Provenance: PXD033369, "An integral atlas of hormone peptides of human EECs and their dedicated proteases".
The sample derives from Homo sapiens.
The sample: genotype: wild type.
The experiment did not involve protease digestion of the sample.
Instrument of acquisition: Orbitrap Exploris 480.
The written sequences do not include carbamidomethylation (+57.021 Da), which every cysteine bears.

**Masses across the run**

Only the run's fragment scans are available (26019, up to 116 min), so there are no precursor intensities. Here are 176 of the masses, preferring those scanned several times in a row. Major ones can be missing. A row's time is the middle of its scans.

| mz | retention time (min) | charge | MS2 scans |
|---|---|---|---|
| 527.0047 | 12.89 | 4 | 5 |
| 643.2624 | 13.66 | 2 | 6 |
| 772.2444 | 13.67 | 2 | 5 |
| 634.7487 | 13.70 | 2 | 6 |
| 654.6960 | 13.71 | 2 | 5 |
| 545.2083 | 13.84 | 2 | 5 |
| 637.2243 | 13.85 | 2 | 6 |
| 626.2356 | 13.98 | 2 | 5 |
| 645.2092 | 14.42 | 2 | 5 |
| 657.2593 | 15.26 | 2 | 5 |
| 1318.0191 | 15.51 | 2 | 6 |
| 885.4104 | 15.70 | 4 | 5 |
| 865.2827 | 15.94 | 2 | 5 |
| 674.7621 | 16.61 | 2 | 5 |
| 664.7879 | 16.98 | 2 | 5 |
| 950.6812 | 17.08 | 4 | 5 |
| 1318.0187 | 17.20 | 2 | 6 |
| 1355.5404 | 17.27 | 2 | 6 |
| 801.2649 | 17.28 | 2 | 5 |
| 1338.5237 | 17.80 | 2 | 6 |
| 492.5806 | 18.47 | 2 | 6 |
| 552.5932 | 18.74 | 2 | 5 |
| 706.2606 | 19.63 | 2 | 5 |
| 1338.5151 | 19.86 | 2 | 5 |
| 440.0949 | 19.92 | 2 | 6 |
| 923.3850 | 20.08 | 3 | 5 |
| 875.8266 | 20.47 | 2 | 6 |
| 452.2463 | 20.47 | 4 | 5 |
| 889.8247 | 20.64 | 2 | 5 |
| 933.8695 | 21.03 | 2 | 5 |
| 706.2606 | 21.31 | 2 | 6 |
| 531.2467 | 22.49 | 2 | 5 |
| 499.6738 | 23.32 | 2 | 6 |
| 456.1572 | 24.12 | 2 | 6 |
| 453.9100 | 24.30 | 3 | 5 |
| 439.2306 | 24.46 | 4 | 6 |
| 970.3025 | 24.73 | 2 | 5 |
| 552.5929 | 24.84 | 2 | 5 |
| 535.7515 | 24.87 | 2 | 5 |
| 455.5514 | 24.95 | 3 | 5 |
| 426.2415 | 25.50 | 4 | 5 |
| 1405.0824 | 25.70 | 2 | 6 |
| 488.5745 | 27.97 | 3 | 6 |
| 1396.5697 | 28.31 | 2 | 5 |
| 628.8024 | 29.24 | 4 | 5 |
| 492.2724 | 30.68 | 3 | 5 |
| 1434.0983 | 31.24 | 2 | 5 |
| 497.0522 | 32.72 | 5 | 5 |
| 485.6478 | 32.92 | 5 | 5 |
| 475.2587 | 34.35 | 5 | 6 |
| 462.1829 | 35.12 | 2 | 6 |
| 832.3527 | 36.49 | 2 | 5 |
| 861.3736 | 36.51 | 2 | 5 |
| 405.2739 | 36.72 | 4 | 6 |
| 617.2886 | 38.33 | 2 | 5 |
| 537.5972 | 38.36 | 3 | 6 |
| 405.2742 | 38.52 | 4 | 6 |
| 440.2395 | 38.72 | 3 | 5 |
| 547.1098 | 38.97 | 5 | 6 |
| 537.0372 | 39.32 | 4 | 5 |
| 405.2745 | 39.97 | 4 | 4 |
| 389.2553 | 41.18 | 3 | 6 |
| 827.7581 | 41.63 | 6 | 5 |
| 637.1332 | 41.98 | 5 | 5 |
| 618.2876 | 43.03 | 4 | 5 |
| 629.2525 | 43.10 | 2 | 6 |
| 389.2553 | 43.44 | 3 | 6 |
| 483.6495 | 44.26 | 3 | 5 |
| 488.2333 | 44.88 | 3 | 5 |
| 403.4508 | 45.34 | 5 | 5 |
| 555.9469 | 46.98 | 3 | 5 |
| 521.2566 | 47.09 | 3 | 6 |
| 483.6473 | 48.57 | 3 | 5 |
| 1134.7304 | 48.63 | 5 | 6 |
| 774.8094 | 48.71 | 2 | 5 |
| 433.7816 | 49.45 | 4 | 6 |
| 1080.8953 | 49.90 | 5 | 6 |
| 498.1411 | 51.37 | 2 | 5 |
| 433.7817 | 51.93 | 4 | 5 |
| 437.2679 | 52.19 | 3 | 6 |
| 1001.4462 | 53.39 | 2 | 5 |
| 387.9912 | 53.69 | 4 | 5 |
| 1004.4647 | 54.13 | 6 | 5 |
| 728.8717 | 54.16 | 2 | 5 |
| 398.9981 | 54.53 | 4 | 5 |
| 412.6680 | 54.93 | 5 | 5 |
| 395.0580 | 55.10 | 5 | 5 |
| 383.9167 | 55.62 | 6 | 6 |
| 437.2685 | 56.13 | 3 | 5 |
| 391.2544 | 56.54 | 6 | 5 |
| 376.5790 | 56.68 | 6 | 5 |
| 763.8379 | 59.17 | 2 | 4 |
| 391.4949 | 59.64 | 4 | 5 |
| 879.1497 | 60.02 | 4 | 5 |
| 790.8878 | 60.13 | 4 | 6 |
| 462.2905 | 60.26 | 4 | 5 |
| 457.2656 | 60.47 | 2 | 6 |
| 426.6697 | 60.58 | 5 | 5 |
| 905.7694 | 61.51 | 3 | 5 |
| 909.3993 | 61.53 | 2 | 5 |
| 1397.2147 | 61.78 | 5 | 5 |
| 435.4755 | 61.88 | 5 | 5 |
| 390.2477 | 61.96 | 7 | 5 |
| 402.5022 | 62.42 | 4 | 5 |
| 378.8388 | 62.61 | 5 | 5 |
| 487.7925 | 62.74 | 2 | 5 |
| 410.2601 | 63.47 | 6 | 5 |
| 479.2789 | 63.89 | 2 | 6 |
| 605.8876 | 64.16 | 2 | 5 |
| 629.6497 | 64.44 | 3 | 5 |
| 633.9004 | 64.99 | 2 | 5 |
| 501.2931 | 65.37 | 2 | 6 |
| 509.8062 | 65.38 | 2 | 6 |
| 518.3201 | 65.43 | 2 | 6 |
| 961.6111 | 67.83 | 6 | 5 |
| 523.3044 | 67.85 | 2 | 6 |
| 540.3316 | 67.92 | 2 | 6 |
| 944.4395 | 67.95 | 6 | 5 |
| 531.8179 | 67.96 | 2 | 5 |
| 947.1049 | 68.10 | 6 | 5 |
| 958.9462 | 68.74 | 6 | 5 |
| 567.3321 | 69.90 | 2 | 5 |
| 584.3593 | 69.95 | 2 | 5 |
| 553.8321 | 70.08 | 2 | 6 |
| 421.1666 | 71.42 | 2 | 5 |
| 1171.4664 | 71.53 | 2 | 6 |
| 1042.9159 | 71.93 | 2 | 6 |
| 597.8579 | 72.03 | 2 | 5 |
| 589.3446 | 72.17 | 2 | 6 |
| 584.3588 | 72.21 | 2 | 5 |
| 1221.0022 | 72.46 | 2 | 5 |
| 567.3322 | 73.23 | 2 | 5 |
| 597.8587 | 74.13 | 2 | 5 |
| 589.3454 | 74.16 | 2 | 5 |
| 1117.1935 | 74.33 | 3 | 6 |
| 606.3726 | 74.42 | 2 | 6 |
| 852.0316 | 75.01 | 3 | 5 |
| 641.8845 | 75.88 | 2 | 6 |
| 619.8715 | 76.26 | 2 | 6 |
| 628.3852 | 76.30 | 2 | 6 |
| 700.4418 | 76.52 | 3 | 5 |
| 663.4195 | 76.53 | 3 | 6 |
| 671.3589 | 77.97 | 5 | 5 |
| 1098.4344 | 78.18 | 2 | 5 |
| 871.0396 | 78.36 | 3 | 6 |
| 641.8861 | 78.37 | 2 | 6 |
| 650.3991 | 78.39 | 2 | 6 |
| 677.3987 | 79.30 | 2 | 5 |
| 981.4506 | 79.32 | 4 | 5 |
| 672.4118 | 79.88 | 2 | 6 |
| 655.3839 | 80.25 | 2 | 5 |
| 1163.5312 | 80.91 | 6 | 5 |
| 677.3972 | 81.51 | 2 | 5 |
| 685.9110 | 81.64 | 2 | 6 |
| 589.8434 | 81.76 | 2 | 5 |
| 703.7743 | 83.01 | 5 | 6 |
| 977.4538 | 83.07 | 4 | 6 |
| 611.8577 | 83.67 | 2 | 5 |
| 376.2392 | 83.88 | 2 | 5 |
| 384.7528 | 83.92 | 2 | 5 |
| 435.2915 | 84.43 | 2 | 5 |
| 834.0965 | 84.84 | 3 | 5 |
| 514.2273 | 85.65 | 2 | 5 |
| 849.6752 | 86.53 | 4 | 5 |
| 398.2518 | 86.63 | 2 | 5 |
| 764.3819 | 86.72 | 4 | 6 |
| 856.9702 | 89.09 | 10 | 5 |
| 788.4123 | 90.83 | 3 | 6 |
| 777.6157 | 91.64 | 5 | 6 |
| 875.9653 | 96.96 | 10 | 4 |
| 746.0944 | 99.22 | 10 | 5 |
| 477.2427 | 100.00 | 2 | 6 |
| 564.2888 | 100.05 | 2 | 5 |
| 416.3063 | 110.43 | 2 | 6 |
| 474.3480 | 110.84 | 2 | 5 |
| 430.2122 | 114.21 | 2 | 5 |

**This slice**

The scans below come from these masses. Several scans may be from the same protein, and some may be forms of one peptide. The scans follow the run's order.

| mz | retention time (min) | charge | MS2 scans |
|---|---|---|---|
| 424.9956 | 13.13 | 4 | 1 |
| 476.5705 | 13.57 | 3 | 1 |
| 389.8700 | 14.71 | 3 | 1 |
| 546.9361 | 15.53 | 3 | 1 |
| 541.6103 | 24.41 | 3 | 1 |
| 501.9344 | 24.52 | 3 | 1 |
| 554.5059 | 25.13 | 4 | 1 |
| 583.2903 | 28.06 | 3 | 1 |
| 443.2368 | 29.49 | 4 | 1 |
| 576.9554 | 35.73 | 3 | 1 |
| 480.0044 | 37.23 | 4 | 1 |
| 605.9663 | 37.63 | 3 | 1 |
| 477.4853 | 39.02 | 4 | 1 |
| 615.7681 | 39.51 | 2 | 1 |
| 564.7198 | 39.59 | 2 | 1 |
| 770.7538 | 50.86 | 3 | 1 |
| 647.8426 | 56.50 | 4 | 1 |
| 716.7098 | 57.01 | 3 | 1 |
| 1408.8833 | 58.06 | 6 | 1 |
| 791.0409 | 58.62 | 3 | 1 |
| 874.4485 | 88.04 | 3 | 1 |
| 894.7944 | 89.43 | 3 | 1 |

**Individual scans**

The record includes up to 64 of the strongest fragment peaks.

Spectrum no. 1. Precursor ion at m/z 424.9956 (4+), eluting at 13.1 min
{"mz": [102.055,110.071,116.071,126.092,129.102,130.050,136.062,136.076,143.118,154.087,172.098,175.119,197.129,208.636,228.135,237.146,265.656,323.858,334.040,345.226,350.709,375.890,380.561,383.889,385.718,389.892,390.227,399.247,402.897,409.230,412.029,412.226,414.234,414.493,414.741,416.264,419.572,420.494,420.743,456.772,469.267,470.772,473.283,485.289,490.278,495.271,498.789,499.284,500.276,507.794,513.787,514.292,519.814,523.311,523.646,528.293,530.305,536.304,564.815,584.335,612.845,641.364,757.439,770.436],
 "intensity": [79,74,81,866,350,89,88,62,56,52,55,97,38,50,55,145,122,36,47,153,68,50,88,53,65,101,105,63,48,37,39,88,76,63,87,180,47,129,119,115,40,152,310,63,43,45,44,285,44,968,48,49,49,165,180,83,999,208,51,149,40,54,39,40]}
Peptide: LGGVLGGAGQFPLGGVAAR
Confidence: 90%
Next best: -
Protein: Elastin (ELN, P15502)
Ions assigned: 530.305: y6 | 473.283: y5 | 416.264: y4 | 237.146: y5 2+ | 420.494: parent-H2O 4+ | 265.656: y6 2+ | 420.743: parent-NH3 4+ | 175.119: y1 | 528.293: y11-NH3 2+ | 143.118: a2 | 228.135: b3 | 208.636: y4 2+

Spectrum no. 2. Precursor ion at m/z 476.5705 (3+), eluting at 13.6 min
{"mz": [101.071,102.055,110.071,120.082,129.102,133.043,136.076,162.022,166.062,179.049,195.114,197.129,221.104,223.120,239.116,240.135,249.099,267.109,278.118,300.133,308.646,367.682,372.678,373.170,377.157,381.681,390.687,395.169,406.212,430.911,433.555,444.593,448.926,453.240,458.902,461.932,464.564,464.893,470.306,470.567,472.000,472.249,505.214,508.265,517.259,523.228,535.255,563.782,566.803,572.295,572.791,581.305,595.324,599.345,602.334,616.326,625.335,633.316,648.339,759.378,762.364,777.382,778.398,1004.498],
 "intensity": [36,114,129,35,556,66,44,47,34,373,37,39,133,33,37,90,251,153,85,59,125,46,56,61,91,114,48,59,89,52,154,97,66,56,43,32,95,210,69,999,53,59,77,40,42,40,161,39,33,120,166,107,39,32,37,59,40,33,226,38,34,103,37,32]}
Peptide: EHQQKELEKVC
Confidence: 99%
Next best: -
Protein: Heat shock cognate 71 kDa protein (HSPA8, P11142)
Ions assigned: 470.567: parent-H2O 3+ | 179.049: y1 | 249.099: b2-H2O | 648.339: y5 | 572.791: y9-NH3 2+ | 535.255: y4 | 433.555: y10 3+ | 267.109: b2 | 110.071: imm(H) | 572.295: y9-H2O 2+ | 102.055: a1 | 381.681: b6-H2O 2+ | 581.305: y9 2+ | 777.382: y6 | 377.157: b3-H2O | 406.212: y3 | 278.118: y2 | 505.214: b4-H2O | 133.043: imm(C(cam)) | 395.169: b3 | 616.326: b10-H2O 2+ | 453.240: y7 2+ | 390.687: b6 2+ | 508.265: y8-H2O 2+ | 625.335: b10 2+ | 523.228: b4 | 759.378: y6-H2O | 239.116: a2 | 101.071: imm(Q) | 633.316: b5-H2O

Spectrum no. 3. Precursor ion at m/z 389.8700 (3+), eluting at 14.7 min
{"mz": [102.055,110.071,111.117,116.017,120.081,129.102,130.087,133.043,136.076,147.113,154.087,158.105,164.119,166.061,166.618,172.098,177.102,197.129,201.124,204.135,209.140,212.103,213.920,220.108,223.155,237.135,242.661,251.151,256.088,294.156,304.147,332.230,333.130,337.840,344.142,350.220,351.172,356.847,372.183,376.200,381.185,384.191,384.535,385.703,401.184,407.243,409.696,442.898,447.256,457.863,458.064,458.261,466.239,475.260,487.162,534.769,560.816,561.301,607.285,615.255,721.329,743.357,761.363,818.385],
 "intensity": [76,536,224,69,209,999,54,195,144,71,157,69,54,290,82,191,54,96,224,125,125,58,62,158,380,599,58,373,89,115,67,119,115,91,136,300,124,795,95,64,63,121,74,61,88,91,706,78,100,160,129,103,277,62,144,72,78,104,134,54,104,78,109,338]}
Peptide: unknown

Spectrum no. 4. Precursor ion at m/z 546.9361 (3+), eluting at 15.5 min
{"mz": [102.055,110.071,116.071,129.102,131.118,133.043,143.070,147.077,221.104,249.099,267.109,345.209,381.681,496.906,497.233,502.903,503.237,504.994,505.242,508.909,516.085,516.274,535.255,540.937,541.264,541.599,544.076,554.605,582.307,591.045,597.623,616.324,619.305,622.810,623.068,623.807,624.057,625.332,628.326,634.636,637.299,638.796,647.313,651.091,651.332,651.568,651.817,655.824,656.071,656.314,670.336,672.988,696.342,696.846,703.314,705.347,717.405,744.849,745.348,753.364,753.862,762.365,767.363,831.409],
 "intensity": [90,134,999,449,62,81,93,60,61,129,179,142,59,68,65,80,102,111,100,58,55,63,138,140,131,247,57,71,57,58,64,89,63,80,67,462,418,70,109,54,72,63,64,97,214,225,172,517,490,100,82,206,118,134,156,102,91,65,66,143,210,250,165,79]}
Peptide: EHQQKELEKVCNP
Confidence: 99%
Next best: -
Protein: Heat shock cognate 71 kDa protein (HSPA8, P11142)
Ions assigned: 116.071: y1 | 762.365: b12 2+ | 541.599: parent-NH3 3+ isotope | 753.862: b12-NH3 2+ | 267.109: b2 | 753.364: b12-H2O 2+ | 540.937: parent-H2O 3+ | 696.846: b11-H2O 2+ isotope | 110.071: imm(H) | 541.264: parent-NH3 3+ | 249.099: b2-H2O | 696.342: b11-H2O 2+ | 705.347: b11 2+ | 503.237: b8-NH3 2+ | 102.055: a1 | 616.324: b10-H2O 2+ | 133.043: imm(C(cam)) | 625.332: b10 2+ | 381.681: b6-H2O 2+

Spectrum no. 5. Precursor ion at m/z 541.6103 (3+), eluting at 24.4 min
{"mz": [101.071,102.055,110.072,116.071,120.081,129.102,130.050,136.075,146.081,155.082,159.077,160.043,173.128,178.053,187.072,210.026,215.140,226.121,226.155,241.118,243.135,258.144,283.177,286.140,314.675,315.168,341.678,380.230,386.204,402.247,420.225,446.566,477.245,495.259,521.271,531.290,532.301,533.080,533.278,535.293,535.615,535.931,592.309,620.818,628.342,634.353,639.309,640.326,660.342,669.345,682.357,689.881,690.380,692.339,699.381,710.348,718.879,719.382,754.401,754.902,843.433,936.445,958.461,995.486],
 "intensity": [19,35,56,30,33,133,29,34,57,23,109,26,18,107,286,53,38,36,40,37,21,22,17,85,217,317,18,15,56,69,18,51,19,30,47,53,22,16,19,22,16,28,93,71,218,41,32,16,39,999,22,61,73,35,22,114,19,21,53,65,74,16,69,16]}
Peptide: DAVPGPKDGSAPEVRGA
Confidence: 99%
Next best: -
Protein: Neurosecretory protein VGF (VGF, O15240)
Ions assigned: 669.345: y14 2+ | 187.072: b2 | 628.342: y6 | 314.675: y6 2+ | 159.077: a2 | 592.309: y12 2+ | 286.140: b3 | 843.433: y9 | 620.818: y13 2+ | 958.461: y10 | 402.247: y4 | 754.902: y16 2+ isotope | 754.401: y16 2+ | 531.290: y5 | 446.566: y14 3+ | 226.155: PK internal | 660.342: y14-H2O 2+ | 102.055: imm(E) | 495.259: PGPKD internal | 535.931: parent-NH3 3+ | 155.082: PG internal | 258.144: a3 | 699.381: y7 | 682.357: y7-NH3 | 719.382: y15 2+ isotope | 718.879: y15 2+ | 341.678: y7-NH3 2+ | 283.177: GPK internal | 995.486: b11 | 380.230: PGPK internal

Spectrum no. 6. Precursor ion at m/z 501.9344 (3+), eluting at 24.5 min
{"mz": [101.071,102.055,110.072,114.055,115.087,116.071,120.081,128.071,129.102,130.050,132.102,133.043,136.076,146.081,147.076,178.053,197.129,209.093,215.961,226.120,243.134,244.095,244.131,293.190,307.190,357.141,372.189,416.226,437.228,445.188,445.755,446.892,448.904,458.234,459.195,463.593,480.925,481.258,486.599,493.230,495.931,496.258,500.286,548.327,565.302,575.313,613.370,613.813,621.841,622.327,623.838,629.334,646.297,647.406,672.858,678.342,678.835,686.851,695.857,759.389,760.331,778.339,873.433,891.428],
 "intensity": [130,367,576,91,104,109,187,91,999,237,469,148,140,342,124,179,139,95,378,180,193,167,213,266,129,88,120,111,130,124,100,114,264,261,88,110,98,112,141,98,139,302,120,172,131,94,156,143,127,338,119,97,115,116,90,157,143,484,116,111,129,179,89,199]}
Peptide: DKQKILDKCNEI
Confidence: 99%
Next best: -
Protein: Heat shock cognate 71 kDa protein (HSPA8, P11142)
Ions assigned: 686.851: b11 2+ | 132.102: y1 | 102.055: imm(E) | 622.327: b10 2+ | 496.258: parent-NH3 3+ | 244.131: b2 | 891.428: y7 | 243.134: y2-H2O | 226.120: b2-H2O | 778.339: y6 | 678.342: b11-NH3 2+ | 613.370: b5 | 133.043: imm(C(cam)) | 613.813: b10-NH3 2+ | 495.931: parent-H2O 3+ | 565.302: b9 2+ | 101.071: imm(Q) | 760.331: y6-H2O | 307.190: b5 2+ | 621.841: y10-H2O 2+ | 372.189: b3 | 500.286: b4 | 646.297: y5-NH3 | 463.593: y11 3+ | 114.055: b2-NH3 2+

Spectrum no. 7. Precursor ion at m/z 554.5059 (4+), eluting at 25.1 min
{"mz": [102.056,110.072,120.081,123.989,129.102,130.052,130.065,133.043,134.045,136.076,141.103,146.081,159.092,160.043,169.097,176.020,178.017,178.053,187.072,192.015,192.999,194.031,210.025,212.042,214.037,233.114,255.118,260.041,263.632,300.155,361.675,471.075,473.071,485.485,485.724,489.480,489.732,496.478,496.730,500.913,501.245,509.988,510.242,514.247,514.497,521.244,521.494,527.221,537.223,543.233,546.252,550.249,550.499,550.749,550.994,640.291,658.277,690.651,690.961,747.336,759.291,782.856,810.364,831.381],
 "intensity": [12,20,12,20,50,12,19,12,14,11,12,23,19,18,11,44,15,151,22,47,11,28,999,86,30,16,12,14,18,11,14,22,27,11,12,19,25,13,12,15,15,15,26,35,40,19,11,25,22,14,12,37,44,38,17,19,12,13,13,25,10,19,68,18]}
Peptide: KQCHPALDGQRGKCWCVD
Confidence: 90%
Next best: -
Protein: Insulin-like growth factor-binding protein 4 (IGFBP4, P22692)
Ions assigned: 550.499: parent-NH3 4+ isotope | 550.749: parent-NH3 4+ 2nd isotope | 550.249: parent-NH3 4+ | 747.336: y12 2+ | 537.223: b4-NH3 | 110.072: imm(H) | 782.856: y13 2+ | 159.092: imm(W) | 831.381: y14 2+ | 233.114: y2 | 134.045: y1 | 361.675: b6 2+ | 120.081: b2-H2O 2+ | 133.043: imm(C(cam))

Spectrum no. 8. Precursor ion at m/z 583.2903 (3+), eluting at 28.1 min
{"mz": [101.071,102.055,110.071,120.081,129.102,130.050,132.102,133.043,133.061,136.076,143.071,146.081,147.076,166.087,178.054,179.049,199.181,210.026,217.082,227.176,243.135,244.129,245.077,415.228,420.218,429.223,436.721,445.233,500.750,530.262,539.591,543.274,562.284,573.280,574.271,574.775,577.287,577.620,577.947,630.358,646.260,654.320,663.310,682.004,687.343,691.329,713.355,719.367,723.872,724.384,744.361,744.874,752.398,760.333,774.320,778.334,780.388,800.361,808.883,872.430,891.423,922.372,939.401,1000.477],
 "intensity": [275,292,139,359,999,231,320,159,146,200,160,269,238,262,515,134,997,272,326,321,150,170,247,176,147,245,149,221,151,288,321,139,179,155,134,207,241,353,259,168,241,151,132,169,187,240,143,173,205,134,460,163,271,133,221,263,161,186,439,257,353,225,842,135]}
Compared with scan 6, the neutral mass is about 244.07 Da heavier. Shared peaks include scan 6's y1, y6 and y7. Moved by the same mass, divided by the ion's charge: that scan's b4 to 744.361 (b6 here), b5 2+ to 429.223 (b7 2+ here), b9 2+ to 687.343 (b11 2+ here), b11 2+ to 808.883 (b13 2+ here).
Peptide: DEDKQKILDKCNEI
Confidence: 99%
Next best: -
Protein: Heat shock cognate 71 kDa protein (HSPA8, P11142)
Ions assigned: 744.361: b6 | 808.883: b13 2+ | 577.620: parent-NH3 3+ | 891.423: y7 | 217.082: a2 | 132.102: y1 | 102.055: imm(E) | 101.071: imm(Q) | 752.398: y12 2+ | 778.334: y6 | 245.077: b2 | 429.223: b7 2+ | 577.287: parent-H2O 3+ | 687.343: b11 2+ | 800.361: b13-NH3 2+ | 133.043: imm(C(cam)) | 243.135: y2-H2O | 420.218: b7-H2O 2+ | 543.274: b9 2+ | 760.333: y6-H2O | 663.310: y5

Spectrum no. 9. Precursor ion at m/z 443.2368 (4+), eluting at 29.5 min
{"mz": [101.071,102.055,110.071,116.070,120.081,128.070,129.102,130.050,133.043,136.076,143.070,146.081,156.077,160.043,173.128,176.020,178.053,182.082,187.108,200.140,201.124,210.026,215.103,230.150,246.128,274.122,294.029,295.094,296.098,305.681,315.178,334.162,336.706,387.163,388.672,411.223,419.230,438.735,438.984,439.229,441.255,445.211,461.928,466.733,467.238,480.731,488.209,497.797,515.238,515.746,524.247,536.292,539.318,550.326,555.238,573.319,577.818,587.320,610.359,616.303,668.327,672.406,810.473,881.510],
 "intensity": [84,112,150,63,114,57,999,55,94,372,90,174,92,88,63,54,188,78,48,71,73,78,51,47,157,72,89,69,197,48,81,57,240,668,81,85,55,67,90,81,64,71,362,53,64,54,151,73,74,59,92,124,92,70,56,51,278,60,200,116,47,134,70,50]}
Peptide: RDDTKCLASIAKKTY
Confidence: 99%
Next best: -
Protein: Serotransferrin (TF, Q29443, Bos taurus), a common contaminant
Ions assigned: 387.163: b3 | 136.076: imm(Y) | 461.928: y12 3+ | 577.818: y10 2+ | 610.359: y5 | 246.128: CL-CO internal | 488.209: b4 | 616.303: b5 | 133.043: imm(C(cam)) | 524.247: b9 2+ | 539.318: y4 | 438.984: parent-NH3 4+ | 411.223: y3 | 388.672: b6 2+ | 182.082: y1 | 515.238: b9-H2O 2+ | 497.797: y9 2+ | 201.124: SI internal | 274.122: CL internal | 445.211: b7 2+ | 200.140: AK internal | 810.473: y7 | 438.735: parent-H2O 4+ | 441.255: y8 2+ | 173.128: SI-CO internal | 480.731: b8 2+ | 881.510: y8 | 305.681: y5 2+ | 230.150: TK internal

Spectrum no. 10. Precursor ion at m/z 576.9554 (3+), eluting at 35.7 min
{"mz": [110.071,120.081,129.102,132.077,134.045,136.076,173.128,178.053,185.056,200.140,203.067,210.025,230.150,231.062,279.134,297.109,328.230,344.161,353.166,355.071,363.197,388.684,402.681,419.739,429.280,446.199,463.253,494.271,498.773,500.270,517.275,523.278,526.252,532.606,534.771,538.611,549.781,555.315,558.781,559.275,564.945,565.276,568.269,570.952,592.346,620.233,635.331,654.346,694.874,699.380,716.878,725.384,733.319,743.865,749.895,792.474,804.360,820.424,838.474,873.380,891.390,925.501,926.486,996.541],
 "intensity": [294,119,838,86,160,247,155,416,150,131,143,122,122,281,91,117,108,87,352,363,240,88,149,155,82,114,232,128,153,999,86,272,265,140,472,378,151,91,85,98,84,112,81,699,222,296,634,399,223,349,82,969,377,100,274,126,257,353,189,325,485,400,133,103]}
Peptide: DDTKCLASIAKKTYD
Confidence: 99%
Next best: -
Protein: Serotransferrin (TF, Q29443, Bos taurus), a common contaminant
Ions assigned: 500.270: y13 3+ | 725.384: y6 | 570.952: parent-H2O 3+ | 635.331: y11 2+ | 891.390: b8 | 925.501: y8 | 654.346: y5 | 538.611: y14 3+ | 733.319: b6 | 699.380: y12 2+ | 873.380: b8-H2O | 620.233: b5 | 231.062: b2 | 749.895: y13 2+ | 526.252: y4 | 804.360: b7 | 136.076: imm(Y) | 363.197: y6 2+ | 463.253: y8 2+ | 838.474: y7 | 134.045: y1 | 419.739: y7 2+ | 498.773: y9 2+ | 402.681: b7 2+ | 203.067: a2 | 200.140: AK internal | 230.150: TK internal | 297.109: y2 | 446.199: b8 2+ | 996.541: y9 | 555.315: y10 2+ | 429.280: AKKT internal | 716.878: b13 2+

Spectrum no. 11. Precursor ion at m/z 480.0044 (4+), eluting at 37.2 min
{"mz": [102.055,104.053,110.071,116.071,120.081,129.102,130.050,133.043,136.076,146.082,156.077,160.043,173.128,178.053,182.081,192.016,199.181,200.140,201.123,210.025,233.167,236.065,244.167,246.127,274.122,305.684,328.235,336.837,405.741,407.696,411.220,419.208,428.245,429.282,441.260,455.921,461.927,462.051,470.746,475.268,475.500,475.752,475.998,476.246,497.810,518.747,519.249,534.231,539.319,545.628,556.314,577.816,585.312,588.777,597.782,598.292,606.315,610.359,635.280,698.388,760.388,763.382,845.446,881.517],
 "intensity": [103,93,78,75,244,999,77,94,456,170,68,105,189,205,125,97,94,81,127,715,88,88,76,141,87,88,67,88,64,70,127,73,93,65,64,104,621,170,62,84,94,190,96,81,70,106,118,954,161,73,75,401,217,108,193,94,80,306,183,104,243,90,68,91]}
Relative to scan 9, this peptide measures about 147.07 Da heavier. Shared peaks include that scan's y3, y4, y5, y5 2+, y8, y8 2+, y10 2+ and y12 3+. Shifted by that mass, divided by the ion's charge: scan 9's b3 to 534.231 (b4 here), b4 to 635.280 (b5 here), b5 to 763.382 (b6 here), b7 2+ to 518.747 (b8 2+ here), b9 2+ to 597.782 (b10 2+ here).
Peptide: FRDDTKCLASIAKKTY
Confidence: 99%
Next best: -
Protein: Serotransferrin (TF, Q29443, Bos taurus), a common contaminant
Ions assigned: 534.231: b4 | 461.927: y12 3+ | 136.076: imm(Y) | 577.816: y10 2+ | 610.359: y5 | 120.081: imm(F) | 597.782: b10 2+ | 475.752: parent-NH3 4+ | 173.128: SI-CO internal | 635.280: b5 | 539.319: y4 | 246.127: CL-CO internal | 201.123: SI internal | 411.220: y3 | 182.081: y1 | 519.249: b8 2+ isotope | 588.777: b10-H2O 2+ | 518.747: b8 2+ | 475.500: parent-H2O 4+ | 133.043: imm(C(cam)) | 428.245: y11 3+ | 881.517: y8 | 763.382: b6 | 305.684: y5 2+ | 274.122: CL internal | 200.140: AK internal | 419.208: b3 | 545.628: b14 3+ | 328.235: AKK internal | 429.282: AKKT internal | 441.260: y8 2+ | 405.741: y7 2+

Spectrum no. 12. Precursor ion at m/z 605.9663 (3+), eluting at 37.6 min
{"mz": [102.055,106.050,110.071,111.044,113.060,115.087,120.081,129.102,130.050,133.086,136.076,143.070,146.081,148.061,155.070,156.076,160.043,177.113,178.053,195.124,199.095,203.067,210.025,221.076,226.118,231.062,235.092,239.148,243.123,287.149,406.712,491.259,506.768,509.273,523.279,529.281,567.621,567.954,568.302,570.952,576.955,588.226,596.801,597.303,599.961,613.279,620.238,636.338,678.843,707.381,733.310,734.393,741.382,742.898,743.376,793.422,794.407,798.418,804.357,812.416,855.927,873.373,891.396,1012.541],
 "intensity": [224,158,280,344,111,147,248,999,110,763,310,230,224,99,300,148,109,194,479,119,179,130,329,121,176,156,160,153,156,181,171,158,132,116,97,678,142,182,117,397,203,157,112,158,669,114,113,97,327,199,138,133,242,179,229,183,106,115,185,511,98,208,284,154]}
Against scan 10, the neutral mass is about 87.03 Da heavier. Shared peaks include scan 10's b2, b5, b6, b7 and b8. Moved by the same mass, divided by the ion's charge: scan 10's y1 to 221.076 (y2 here), y4 to 613.279 (y5 here), y5 to 741.382 (y6 here), y6 to 812.416 (y7 here), y6 2+ to 406.712 (y7 2+ here).
Peptide: DDTKCLASIAKKTYDS
Confidence: 99%
Next best: -
Protein: Serotransferrin (TF, Q29443, Bos taurus), a common contaminant
Ions assigned: 529.281: y14 3+ | 599.961: parent-H2O 3+ | 812.416: y7 | 678.843: y12 2+ | 136.076: imm(Y) | 891.396: b8 | 741.382: y6 | 873.373: b8-H2O | 804.357: b7 | 793.422: y14 2+ | 567.954: y15 3+ isotope | 742.898: y13 2+ | 406.712: y7 2+ | 106.050: y1 | 231.062: b2 | 1012.541: y9 | 567.621: y15 3+ | 733.310: b6 | 734.393: y13-NH3 2+ | 506.768: y9 2+ | 203.067: a2 | 221.076: y2 | 798.418: b14 2+ | 613.279: y5 | 620.238: b5 | 794.407: y7-H2O | 855.927: b15 2+

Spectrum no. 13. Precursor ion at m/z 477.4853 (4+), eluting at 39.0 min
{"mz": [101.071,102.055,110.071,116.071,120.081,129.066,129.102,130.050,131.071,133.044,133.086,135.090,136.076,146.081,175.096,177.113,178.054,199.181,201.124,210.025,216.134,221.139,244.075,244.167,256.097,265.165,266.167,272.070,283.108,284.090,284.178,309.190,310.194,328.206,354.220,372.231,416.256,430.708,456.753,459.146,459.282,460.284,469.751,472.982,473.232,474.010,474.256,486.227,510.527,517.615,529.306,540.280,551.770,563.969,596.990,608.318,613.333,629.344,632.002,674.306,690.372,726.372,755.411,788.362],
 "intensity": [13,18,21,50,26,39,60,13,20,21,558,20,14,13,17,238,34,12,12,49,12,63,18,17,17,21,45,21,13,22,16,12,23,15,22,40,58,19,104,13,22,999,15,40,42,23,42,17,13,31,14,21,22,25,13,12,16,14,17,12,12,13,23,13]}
Peptide: QCSTSKLLEACTFHKP
Confidence: 90%
Next best: -
Protein: Serotransferrin (TF, Q29443, Bos taurus), a common contaminant
Ions assigned: 116.071: y1 | 473.232: parent-NH3 4+ | 472.982: parent-H2O 4+ | 120.081: imm(F) | 551.770: y9 2+ | 110.071: imm(H) | 133.044: imm(C(cam)) | 272.070: b2-NH3 | 540.280: y14 3+ | 430.708: y7 2+ | 102.055: imm(E) | 244.167: y2 | 486.227: y8-H2O 2+ | 629.344: y5 | 788.362: b7-NH3 | 101.071: a1 | 608.318: y10 2+

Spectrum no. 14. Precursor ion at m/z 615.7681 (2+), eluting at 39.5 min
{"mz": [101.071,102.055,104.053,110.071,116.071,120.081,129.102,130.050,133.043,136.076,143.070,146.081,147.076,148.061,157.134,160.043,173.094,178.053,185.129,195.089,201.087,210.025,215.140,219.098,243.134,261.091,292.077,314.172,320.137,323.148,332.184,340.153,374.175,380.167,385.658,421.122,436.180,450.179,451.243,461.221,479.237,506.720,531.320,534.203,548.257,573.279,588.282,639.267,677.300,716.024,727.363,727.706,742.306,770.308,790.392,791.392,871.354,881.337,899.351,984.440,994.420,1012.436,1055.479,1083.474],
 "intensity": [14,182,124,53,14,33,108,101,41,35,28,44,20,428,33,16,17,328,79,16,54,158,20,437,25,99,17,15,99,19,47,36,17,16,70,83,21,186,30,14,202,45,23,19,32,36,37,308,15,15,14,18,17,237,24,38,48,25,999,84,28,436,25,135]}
Peptide: HGQGVCMELAE
Confidence: 99%
Next best: -
Protein: Insulin-like growth factor-binding protein 4 (IGFBP4, P22692)
Ions assigned: 899.351: b8 | 219.098: y2 | 1012.436: b9 | 148.061: y1 | 639.267: b6 | 770.308: b7 | 479.237: b5 | 450.179: b8 2+ | 102.055: imm(E) | 1083.474: b10 | 104.053: imm(M) | 130.050: y1-H2O | 261.091: ME internal | 320.137: b6 2+ | 984.440: a9 | 421.122: CME internal | 185.129: LA internal | 385.658: b7 2+ | 201.087: y2-H2O | 110.071: imm(H) | 871.354: a8 | 332.184: y3 | 506.720: b9 2+ | 133.043: imm(C(cam)) | 157.134: LA-CO internal | 451.243: a5 | 994.420: b9-H2O | 1055.479: a10 | 881.337: b8-H2O | 243.134: EL internal | 215.140: EL-CO internal | 534.203: CMEL internal | 323.148: b3 | 292.077: CM internal | 374.175: MEL internal | 380.167: b4 | 195.089: b2 | 314.172: y3-H2O | 101.071: imm(Q) | 461.221: y4

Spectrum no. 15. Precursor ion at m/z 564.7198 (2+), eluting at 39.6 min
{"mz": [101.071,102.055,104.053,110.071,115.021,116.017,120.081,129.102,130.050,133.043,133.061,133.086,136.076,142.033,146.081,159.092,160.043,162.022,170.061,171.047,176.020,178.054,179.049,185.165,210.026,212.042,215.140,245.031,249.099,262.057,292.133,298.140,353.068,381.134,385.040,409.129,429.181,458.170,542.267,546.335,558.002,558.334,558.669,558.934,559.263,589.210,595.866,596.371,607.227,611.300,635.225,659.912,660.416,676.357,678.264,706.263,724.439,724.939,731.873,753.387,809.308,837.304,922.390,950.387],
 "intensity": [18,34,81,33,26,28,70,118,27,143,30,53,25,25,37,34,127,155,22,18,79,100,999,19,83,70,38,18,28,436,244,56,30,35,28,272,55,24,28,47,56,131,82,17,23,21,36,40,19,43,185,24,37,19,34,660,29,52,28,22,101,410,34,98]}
Peptide: [Gln->pyro-Glu]-QHCPEAMIC
Confidence: 99%
Next best: -
Protein: Malate dehydrogenase, mitochondrial (MDH2, P40926)
Ions assigned: 179.049: y1 | 706.263: b6 | 837.304: b7 | 409.129: b3 | 292.133: y2 | 635.225: b5 | 133.043: imm(C(cam)) | 809.308: a7 | 950.387: b8 | 104.053: imm(M) | 298.140: PEA internal | 429.181: PEAM internal | 381.134: a3 | 922.390: a8 | 678.264: a6 | 102.055: imm(E) | 110.071: imm(H) | 542.267: PEAMI internal | 249.099: b2 | 458.170: CPEA internal | 607.227: a5 | 101.071: imm(Q)

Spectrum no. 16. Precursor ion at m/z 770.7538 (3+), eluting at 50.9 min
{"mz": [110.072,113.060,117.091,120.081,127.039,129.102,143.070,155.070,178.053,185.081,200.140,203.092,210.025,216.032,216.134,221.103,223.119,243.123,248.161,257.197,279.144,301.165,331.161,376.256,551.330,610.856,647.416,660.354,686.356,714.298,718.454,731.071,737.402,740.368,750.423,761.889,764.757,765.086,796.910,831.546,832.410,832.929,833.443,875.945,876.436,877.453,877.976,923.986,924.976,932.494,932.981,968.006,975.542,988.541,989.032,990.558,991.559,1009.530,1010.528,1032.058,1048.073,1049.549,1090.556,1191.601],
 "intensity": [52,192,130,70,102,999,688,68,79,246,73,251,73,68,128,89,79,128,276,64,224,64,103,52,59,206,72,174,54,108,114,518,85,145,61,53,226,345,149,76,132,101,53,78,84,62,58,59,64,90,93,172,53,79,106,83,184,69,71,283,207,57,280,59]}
Peptide: SKDLLFRDDTKCLASIAKKT
Confidence: 99%
Next best: -
Protein: Serotransferrin (TF, Q29443, Bos taurus), a common contaminant
Ions assigned: 765.086: parent-NH3 3+ | 1032.058: b18 2+ | 1090.556: b9 | 248.161: y2 | 764.757: parent-H2O 3+ | 1048.073: y18 2+ | 610.856: y11 2+ | 991.559: y9 | 660.354: b11 2+ | 968.006: b17 2+ | 796.910: b13 2+ | 740.368: b12 2+ | 216.134: b2 | 718.454: y7 | 331.161: b3 | 932.494: b16 2+ | 990.558: y17 2+ | 875.945: b15 2+ | 200.140: AK internal | 647.416: y6 | 120.081: imm(F) | 257.197: KK internal | 1191.601: b10 | 551.330: y10-H2O 2+ | 923.986: b16-NH3 2+ | 975.542: b8 | 376.256: y3

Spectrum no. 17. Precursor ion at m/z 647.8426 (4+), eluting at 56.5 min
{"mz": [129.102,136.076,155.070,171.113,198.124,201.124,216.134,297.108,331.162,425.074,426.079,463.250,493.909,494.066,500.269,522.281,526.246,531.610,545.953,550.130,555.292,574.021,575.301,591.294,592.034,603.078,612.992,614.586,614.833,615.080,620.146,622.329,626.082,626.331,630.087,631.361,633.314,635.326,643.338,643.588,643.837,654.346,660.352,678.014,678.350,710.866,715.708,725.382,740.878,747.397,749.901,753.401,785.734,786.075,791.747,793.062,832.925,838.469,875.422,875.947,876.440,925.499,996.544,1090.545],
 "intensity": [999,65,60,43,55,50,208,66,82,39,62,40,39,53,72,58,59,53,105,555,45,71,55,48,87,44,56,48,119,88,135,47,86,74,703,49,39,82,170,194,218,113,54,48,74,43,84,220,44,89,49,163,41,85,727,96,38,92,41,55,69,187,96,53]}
Compared with scan 16, this peptide measures about 278.10 Da heavier. The peaks in common include that scan's b2, b3, b9, b11 2+ and b15 2+. Moved by the same mass, divided by the ion's charge: scan 16's y3 to 654.346 (y5 here), y6 to 925.499 (y8 here), y7 to 996.544 (y9 here), y11 2+ to 749.901 (y13 2+ here).
Peptide: SKDLLFRDDTKCLASIAKKTYD
Confidence: 99%
Next best: -
Protein: Serotransferrin (TF, Q29443, Bos taurus), a common contaminant
Ions assigned: 791.747: y20 3+ | 725.382: y6 | 643.837: parent-NH3 4+ isotope | 216.134: b2 | 643.588: parent-NH3 4+ | 925.499: y8 | 643.338: parent-H2O 4+ | 753.401: y19 3+ | 654.346: y5 | 996.544: y9 | 838.469: y7 | 626.082: y21 4+ | 715.708: y18 3+ | 331.162: b3 | 635.326: y11 2+ | 678.350: y17 3+ isotope | 626.331: y11-H2O 2+ | 500.269: y13 3+ | 297.108: y2 | 136.076: imm(Y) | 526.246: y4 | 198.124: b2-H2O | 875.947: b15 2+ | 660.352: b11 2+ | 531.610: b13 3+ | 1090.545: b9 | 201.124: SI internal | 749.901: y13 2+ | 678.014: y17 3+ | 555.292: b14 3+ | 463.250: y8 2+ | 493.909: b12 3+

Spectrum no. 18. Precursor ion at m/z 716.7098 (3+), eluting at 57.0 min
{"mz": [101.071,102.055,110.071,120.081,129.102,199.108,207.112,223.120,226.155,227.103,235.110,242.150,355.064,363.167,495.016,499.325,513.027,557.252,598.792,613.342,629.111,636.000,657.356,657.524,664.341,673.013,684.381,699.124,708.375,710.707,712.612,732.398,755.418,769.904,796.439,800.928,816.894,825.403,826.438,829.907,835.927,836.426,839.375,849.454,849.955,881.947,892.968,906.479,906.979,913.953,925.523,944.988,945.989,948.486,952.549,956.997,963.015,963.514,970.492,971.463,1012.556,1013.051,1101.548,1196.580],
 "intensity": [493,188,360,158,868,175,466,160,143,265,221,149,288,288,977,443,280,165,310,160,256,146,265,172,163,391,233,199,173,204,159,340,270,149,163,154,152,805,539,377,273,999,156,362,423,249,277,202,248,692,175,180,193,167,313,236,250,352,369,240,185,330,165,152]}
Peptide: TGVKLPGGLEPKGELDCHQL
Confidence: 90%
Next best: -
Protein: Insulin-like growth factor-binding protein 4 (IGFBP4, P22692)
Ions assigned: 825.403: y15 2+ | 101.071: imm(Q) | 499.325: b5 | 110.071: imm(H) | 952.549: b10 | 598.792: y10 2+ | 881.947: y16 2+ | 710.707: parent-H2O 3+ | 945.989: y17 2+ | 102.055: imm(E) | 944.988: b18 2+ | 557.252: y4 | 796.439: b16 2+ | 1196.580: y10 | 816.894: y15-NH3 2+ | 242.150: y2-H2O

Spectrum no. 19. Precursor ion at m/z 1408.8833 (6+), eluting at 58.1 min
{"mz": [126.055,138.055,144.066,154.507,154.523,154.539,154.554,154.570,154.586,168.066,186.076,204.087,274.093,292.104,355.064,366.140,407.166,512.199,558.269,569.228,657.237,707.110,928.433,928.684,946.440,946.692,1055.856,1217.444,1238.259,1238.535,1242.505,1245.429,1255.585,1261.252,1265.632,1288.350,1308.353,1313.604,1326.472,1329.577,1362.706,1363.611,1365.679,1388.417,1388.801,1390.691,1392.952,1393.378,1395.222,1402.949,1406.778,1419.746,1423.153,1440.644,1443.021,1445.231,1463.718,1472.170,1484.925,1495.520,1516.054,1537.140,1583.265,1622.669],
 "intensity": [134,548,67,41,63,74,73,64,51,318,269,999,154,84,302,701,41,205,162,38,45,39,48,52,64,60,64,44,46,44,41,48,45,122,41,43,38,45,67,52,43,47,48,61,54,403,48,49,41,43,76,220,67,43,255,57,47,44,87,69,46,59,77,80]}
Peptide: unassigned

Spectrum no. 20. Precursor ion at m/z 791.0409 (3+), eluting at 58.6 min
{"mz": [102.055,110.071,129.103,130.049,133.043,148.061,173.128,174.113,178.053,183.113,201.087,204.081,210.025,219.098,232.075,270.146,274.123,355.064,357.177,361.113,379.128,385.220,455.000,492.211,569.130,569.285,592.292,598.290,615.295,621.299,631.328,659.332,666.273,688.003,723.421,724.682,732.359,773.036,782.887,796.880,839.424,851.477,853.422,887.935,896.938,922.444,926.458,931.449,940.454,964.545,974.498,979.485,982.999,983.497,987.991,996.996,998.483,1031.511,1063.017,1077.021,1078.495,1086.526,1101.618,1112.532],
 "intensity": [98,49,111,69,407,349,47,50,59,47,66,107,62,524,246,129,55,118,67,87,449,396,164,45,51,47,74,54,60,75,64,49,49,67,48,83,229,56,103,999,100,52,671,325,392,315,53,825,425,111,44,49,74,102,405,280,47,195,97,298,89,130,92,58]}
Peptide: RLDPQLQLHCSDEISSLCAE
Confidence: 99%
Next best: -
Protein: Golgi apparatus protein 1 (GLG1, Q92896)
Ions assigned: 796.880: b13 2+ | 931.449: b16-H2O 2+ | 853.422: b14 2+ | 219.098: y2 | 379.128: y3 | 940.454: b16 2+ | 133.043: imm(C(cam)) | 987.991: b17-H2O 2+ | 385.220: b3 | 896.938: b15 2+ | 148.061: y1 | 887.935: b15-H2O 2+ | 1077.021: b18 2+ | 996.996: b17 2+ | 232.075: CA internal | 732.359: b12 2+ | 204.081: CA-CO internal | 102.055: imm(E) | 1101.618: b9 | 130.049: y1-H2O | 201.087: y2-H2O | 631.328: b10 2+ | 1112.532: b19 2+ | 274.123: LC internal | 851.477: b7 | 110.071: imm(H) | 666.273: y6 | 723.421: b6 | 492.211: y4

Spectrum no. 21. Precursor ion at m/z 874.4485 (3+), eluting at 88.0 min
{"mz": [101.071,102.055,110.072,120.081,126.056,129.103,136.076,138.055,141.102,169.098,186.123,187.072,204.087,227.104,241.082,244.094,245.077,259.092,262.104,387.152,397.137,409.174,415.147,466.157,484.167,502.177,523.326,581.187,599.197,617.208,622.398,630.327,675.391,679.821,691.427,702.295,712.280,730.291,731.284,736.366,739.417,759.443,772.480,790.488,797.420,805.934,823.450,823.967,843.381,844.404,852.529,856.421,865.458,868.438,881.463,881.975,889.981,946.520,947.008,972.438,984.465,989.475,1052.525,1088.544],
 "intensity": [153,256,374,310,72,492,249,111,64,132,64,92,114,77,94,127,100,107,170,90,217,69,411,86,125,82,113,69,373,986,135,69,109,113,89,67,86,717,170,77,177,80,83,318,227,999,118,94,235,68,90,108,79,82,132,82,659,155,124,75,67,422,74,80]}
Peptide: [Gln->pyro-Glu]-QDSTSDLIPAPPLSKVPLQQNFQD
Confidence: 90%
Next best: -
Protein: Neutrophil gelatinase-associated lipocalin (LCN2, P80188)
Ions assigned: 805.934: y14 2+ | 617.208: b6 | 730.291: b7 | 889.981: y16 2+ | 989.475: y8 | 415.147: b4 | 599.197: b6-H2O | 120.081: imm(F) | 843.381: b8 | 797.420: y14-NH3 2+ | 397.137: b4-H2O | 262.104: y2 | 946.520: y17 2+ | 101.071: imm(Q) | 622.398: PPLSKV internal | 881.463: y16-NH3 2+ | 169.098: PA internal | 244.094: y2-H2O | 484.167: b5-H2O | 523.326: PPLSK internal | 245.077: y2-NH3 | 387.152: a4 | 712.280: b7-H2O | 868.438: parent-H2O 3+ | 502.177: b5 | 1088.544: y9 | 865.458: b17 2+ | 972.438: y8-NH3 | 409.174: y3 | 702.295: a7 | 141.102: PA-CO internal

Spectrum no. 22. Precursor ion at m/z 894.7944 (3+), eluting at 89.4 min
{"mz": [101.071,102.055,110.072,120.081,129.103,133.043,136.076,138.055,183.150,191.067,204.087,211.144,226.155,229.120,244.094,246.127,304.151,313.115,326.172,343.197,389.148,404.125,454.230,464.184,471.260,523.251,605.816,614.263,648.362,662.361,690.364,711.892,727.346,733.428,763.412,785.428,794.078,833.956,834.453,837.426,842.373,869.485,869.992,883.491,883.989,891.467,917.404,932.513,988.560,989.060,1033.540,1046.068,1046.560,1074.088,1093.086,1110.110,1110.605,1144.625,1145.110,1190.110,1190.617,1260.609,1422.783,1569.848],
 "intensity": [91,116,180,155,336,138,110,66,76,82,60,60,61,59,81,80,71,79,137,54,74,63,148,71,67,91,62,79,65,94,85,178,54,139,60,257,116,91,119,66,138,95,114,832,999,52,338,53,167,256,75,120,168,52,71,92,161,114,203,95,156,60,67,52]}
Peptide: FSKSLGLPENHIVFPVPIDQCIDG
Confidence: 99%
Next best: -
Protein: Neutrophil gelatinase-associated lipocalin (LCN2, P80188)
Ions assigned: 883.989: b16 2+ isotope | 883.491: b16 2+ | 917.404: y8 | 785.428: b14 2+ | 989.060: b18 2+ isotope | 110.072: imm(H) | 711.892: b13 2+ | 988.560: b18 2+ | 1110.605: b20 2+ isotope | 1190.617: b21 2+ isotope | 120.081: imm(F) | 454.230: LPEN internal | 733.428: b7 | 133.043: imm(C(cam)) | 326.172: PID internal | 1046.068: b19 2+ | 834.453: b15 2+ isotope | 102.055: imm(E) | 1190.110: b21 2+ | 662.361: b12 2+ | 1110.110: b20 2+ | 101.071: imm(Q) | 833.956: b15 2+ | 690.364: PENHIV internal | 191.067: y2 | 614.263: PIDQC internal | 389.148: CID internal | 464.184: y4 | 304.151: y3 | 471.260: b9-H2O 2+ | 1422.783: b13 | 404.125: DQC internal | 605.816: b11 2+ | 1260.609: y11 | 727.346: PIDQCI internal | 1569.848: b14

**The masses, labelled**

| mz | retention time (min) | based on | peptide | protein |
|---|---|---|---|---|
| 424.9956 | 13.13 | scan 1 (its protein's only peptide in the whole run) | LGGVLGGAGQFPLGGVAAR | ELN (rests on one peptide) |
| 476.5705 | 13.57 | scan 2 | EHQQKELEKVC | HSPA8 |
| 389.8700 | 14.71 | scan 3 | not assigned | - |
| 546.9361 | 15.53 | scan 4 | EHQQKELEKVCNP | HSPA8 |
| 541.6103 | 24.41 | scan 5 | DAVPGPKDGSAPEVRGA | VGF |
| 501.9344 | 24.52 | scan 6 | DKQKILDKCNEI | HSPA8 |
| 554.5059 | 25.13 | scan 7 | KQCHPALDGQRGKCWCVD | IGFBP4 |
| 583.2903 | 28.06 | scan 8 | DEDKQKILDKCNEI | HSPA8 |
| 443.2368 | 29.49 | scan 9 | RDDTKCLASIAKKTY | TF of Bos taurus, a contaminant |
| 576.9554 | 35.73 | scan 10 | DDTKCLASIAKKTYD | TF of Bos taurus, a contaminant |
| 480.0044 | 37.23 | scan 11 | FRDDTKCLASIAKKTY | TF of Bos taurus, a contaminant |
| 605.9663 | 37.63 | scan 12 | DDTKCLASIAKKTYDS | TF of Bos taurus, a contaminant |
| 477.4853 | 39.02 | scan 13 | QCSTSKLLEACTFHKP | TF of Bos taurus, a contaminant |
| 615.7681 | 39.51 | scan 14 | HGQGVCMELAE | IGFBP4 |
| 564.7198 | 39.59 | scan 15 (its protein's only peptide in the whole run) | [Gln->pyro-Glu]-QHCPEAMIC | MDH2 (rests on one peptide) |
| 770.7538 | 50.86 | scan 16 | SKDLLFRDDTKCLASIAKKT | TF of Bos taurus, a contaminant |
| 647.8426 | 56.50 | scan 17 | SKDLLFRDDTKCLASIAKKTYD | TF of Bos taurus, a contaminant |
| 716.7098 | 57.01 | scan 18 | TGVKLPGGLEPKGELDCHQL | IGFBP4 |
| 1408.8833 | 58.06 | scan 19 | not assigned | - |
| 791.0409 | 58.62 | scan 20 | RLDPQLQLHCSDEISSLCAE | GLG1 |
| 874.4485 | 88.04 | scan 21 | [Gln->pyro-Glu]-QDSTSDLIPAPPLSKVPLQQNFQD | LCN2 |
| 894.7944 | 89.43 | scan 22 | FSKSLGLPENHIVFPVPIDQCIDG | LCN2 |

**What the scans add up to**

- Scans 2, 4, 6 and 8: 4 peptides of Heat shock cognate 71 kDa protein (HSPA8, P11142). These scans cover residues 564-577 and 593-605 of its 646 residues.
- Scans 7, 14 and 18: 3 peptides of Insulin-like growth factor-binding protein 4 (IGFBP4, P22692). These scans cover residues 95-105, 213-230 and 233-252 of its 258 residues.
- Scans 9, 10, 11, 12, 13, 16 and 17: 7 peptides of Serotransferrin (TF, Q29443, Bos taurus), a common contaminant. These scans cover residues 652-674 and 689-704 of its 704 residues.
- Scans 21 and 22: 2 peptides of Neutrophil gelatinase-associated lipocalin (LCN2, P80188). These scans cover residues 21-44 and 175-198 of its 198 residues.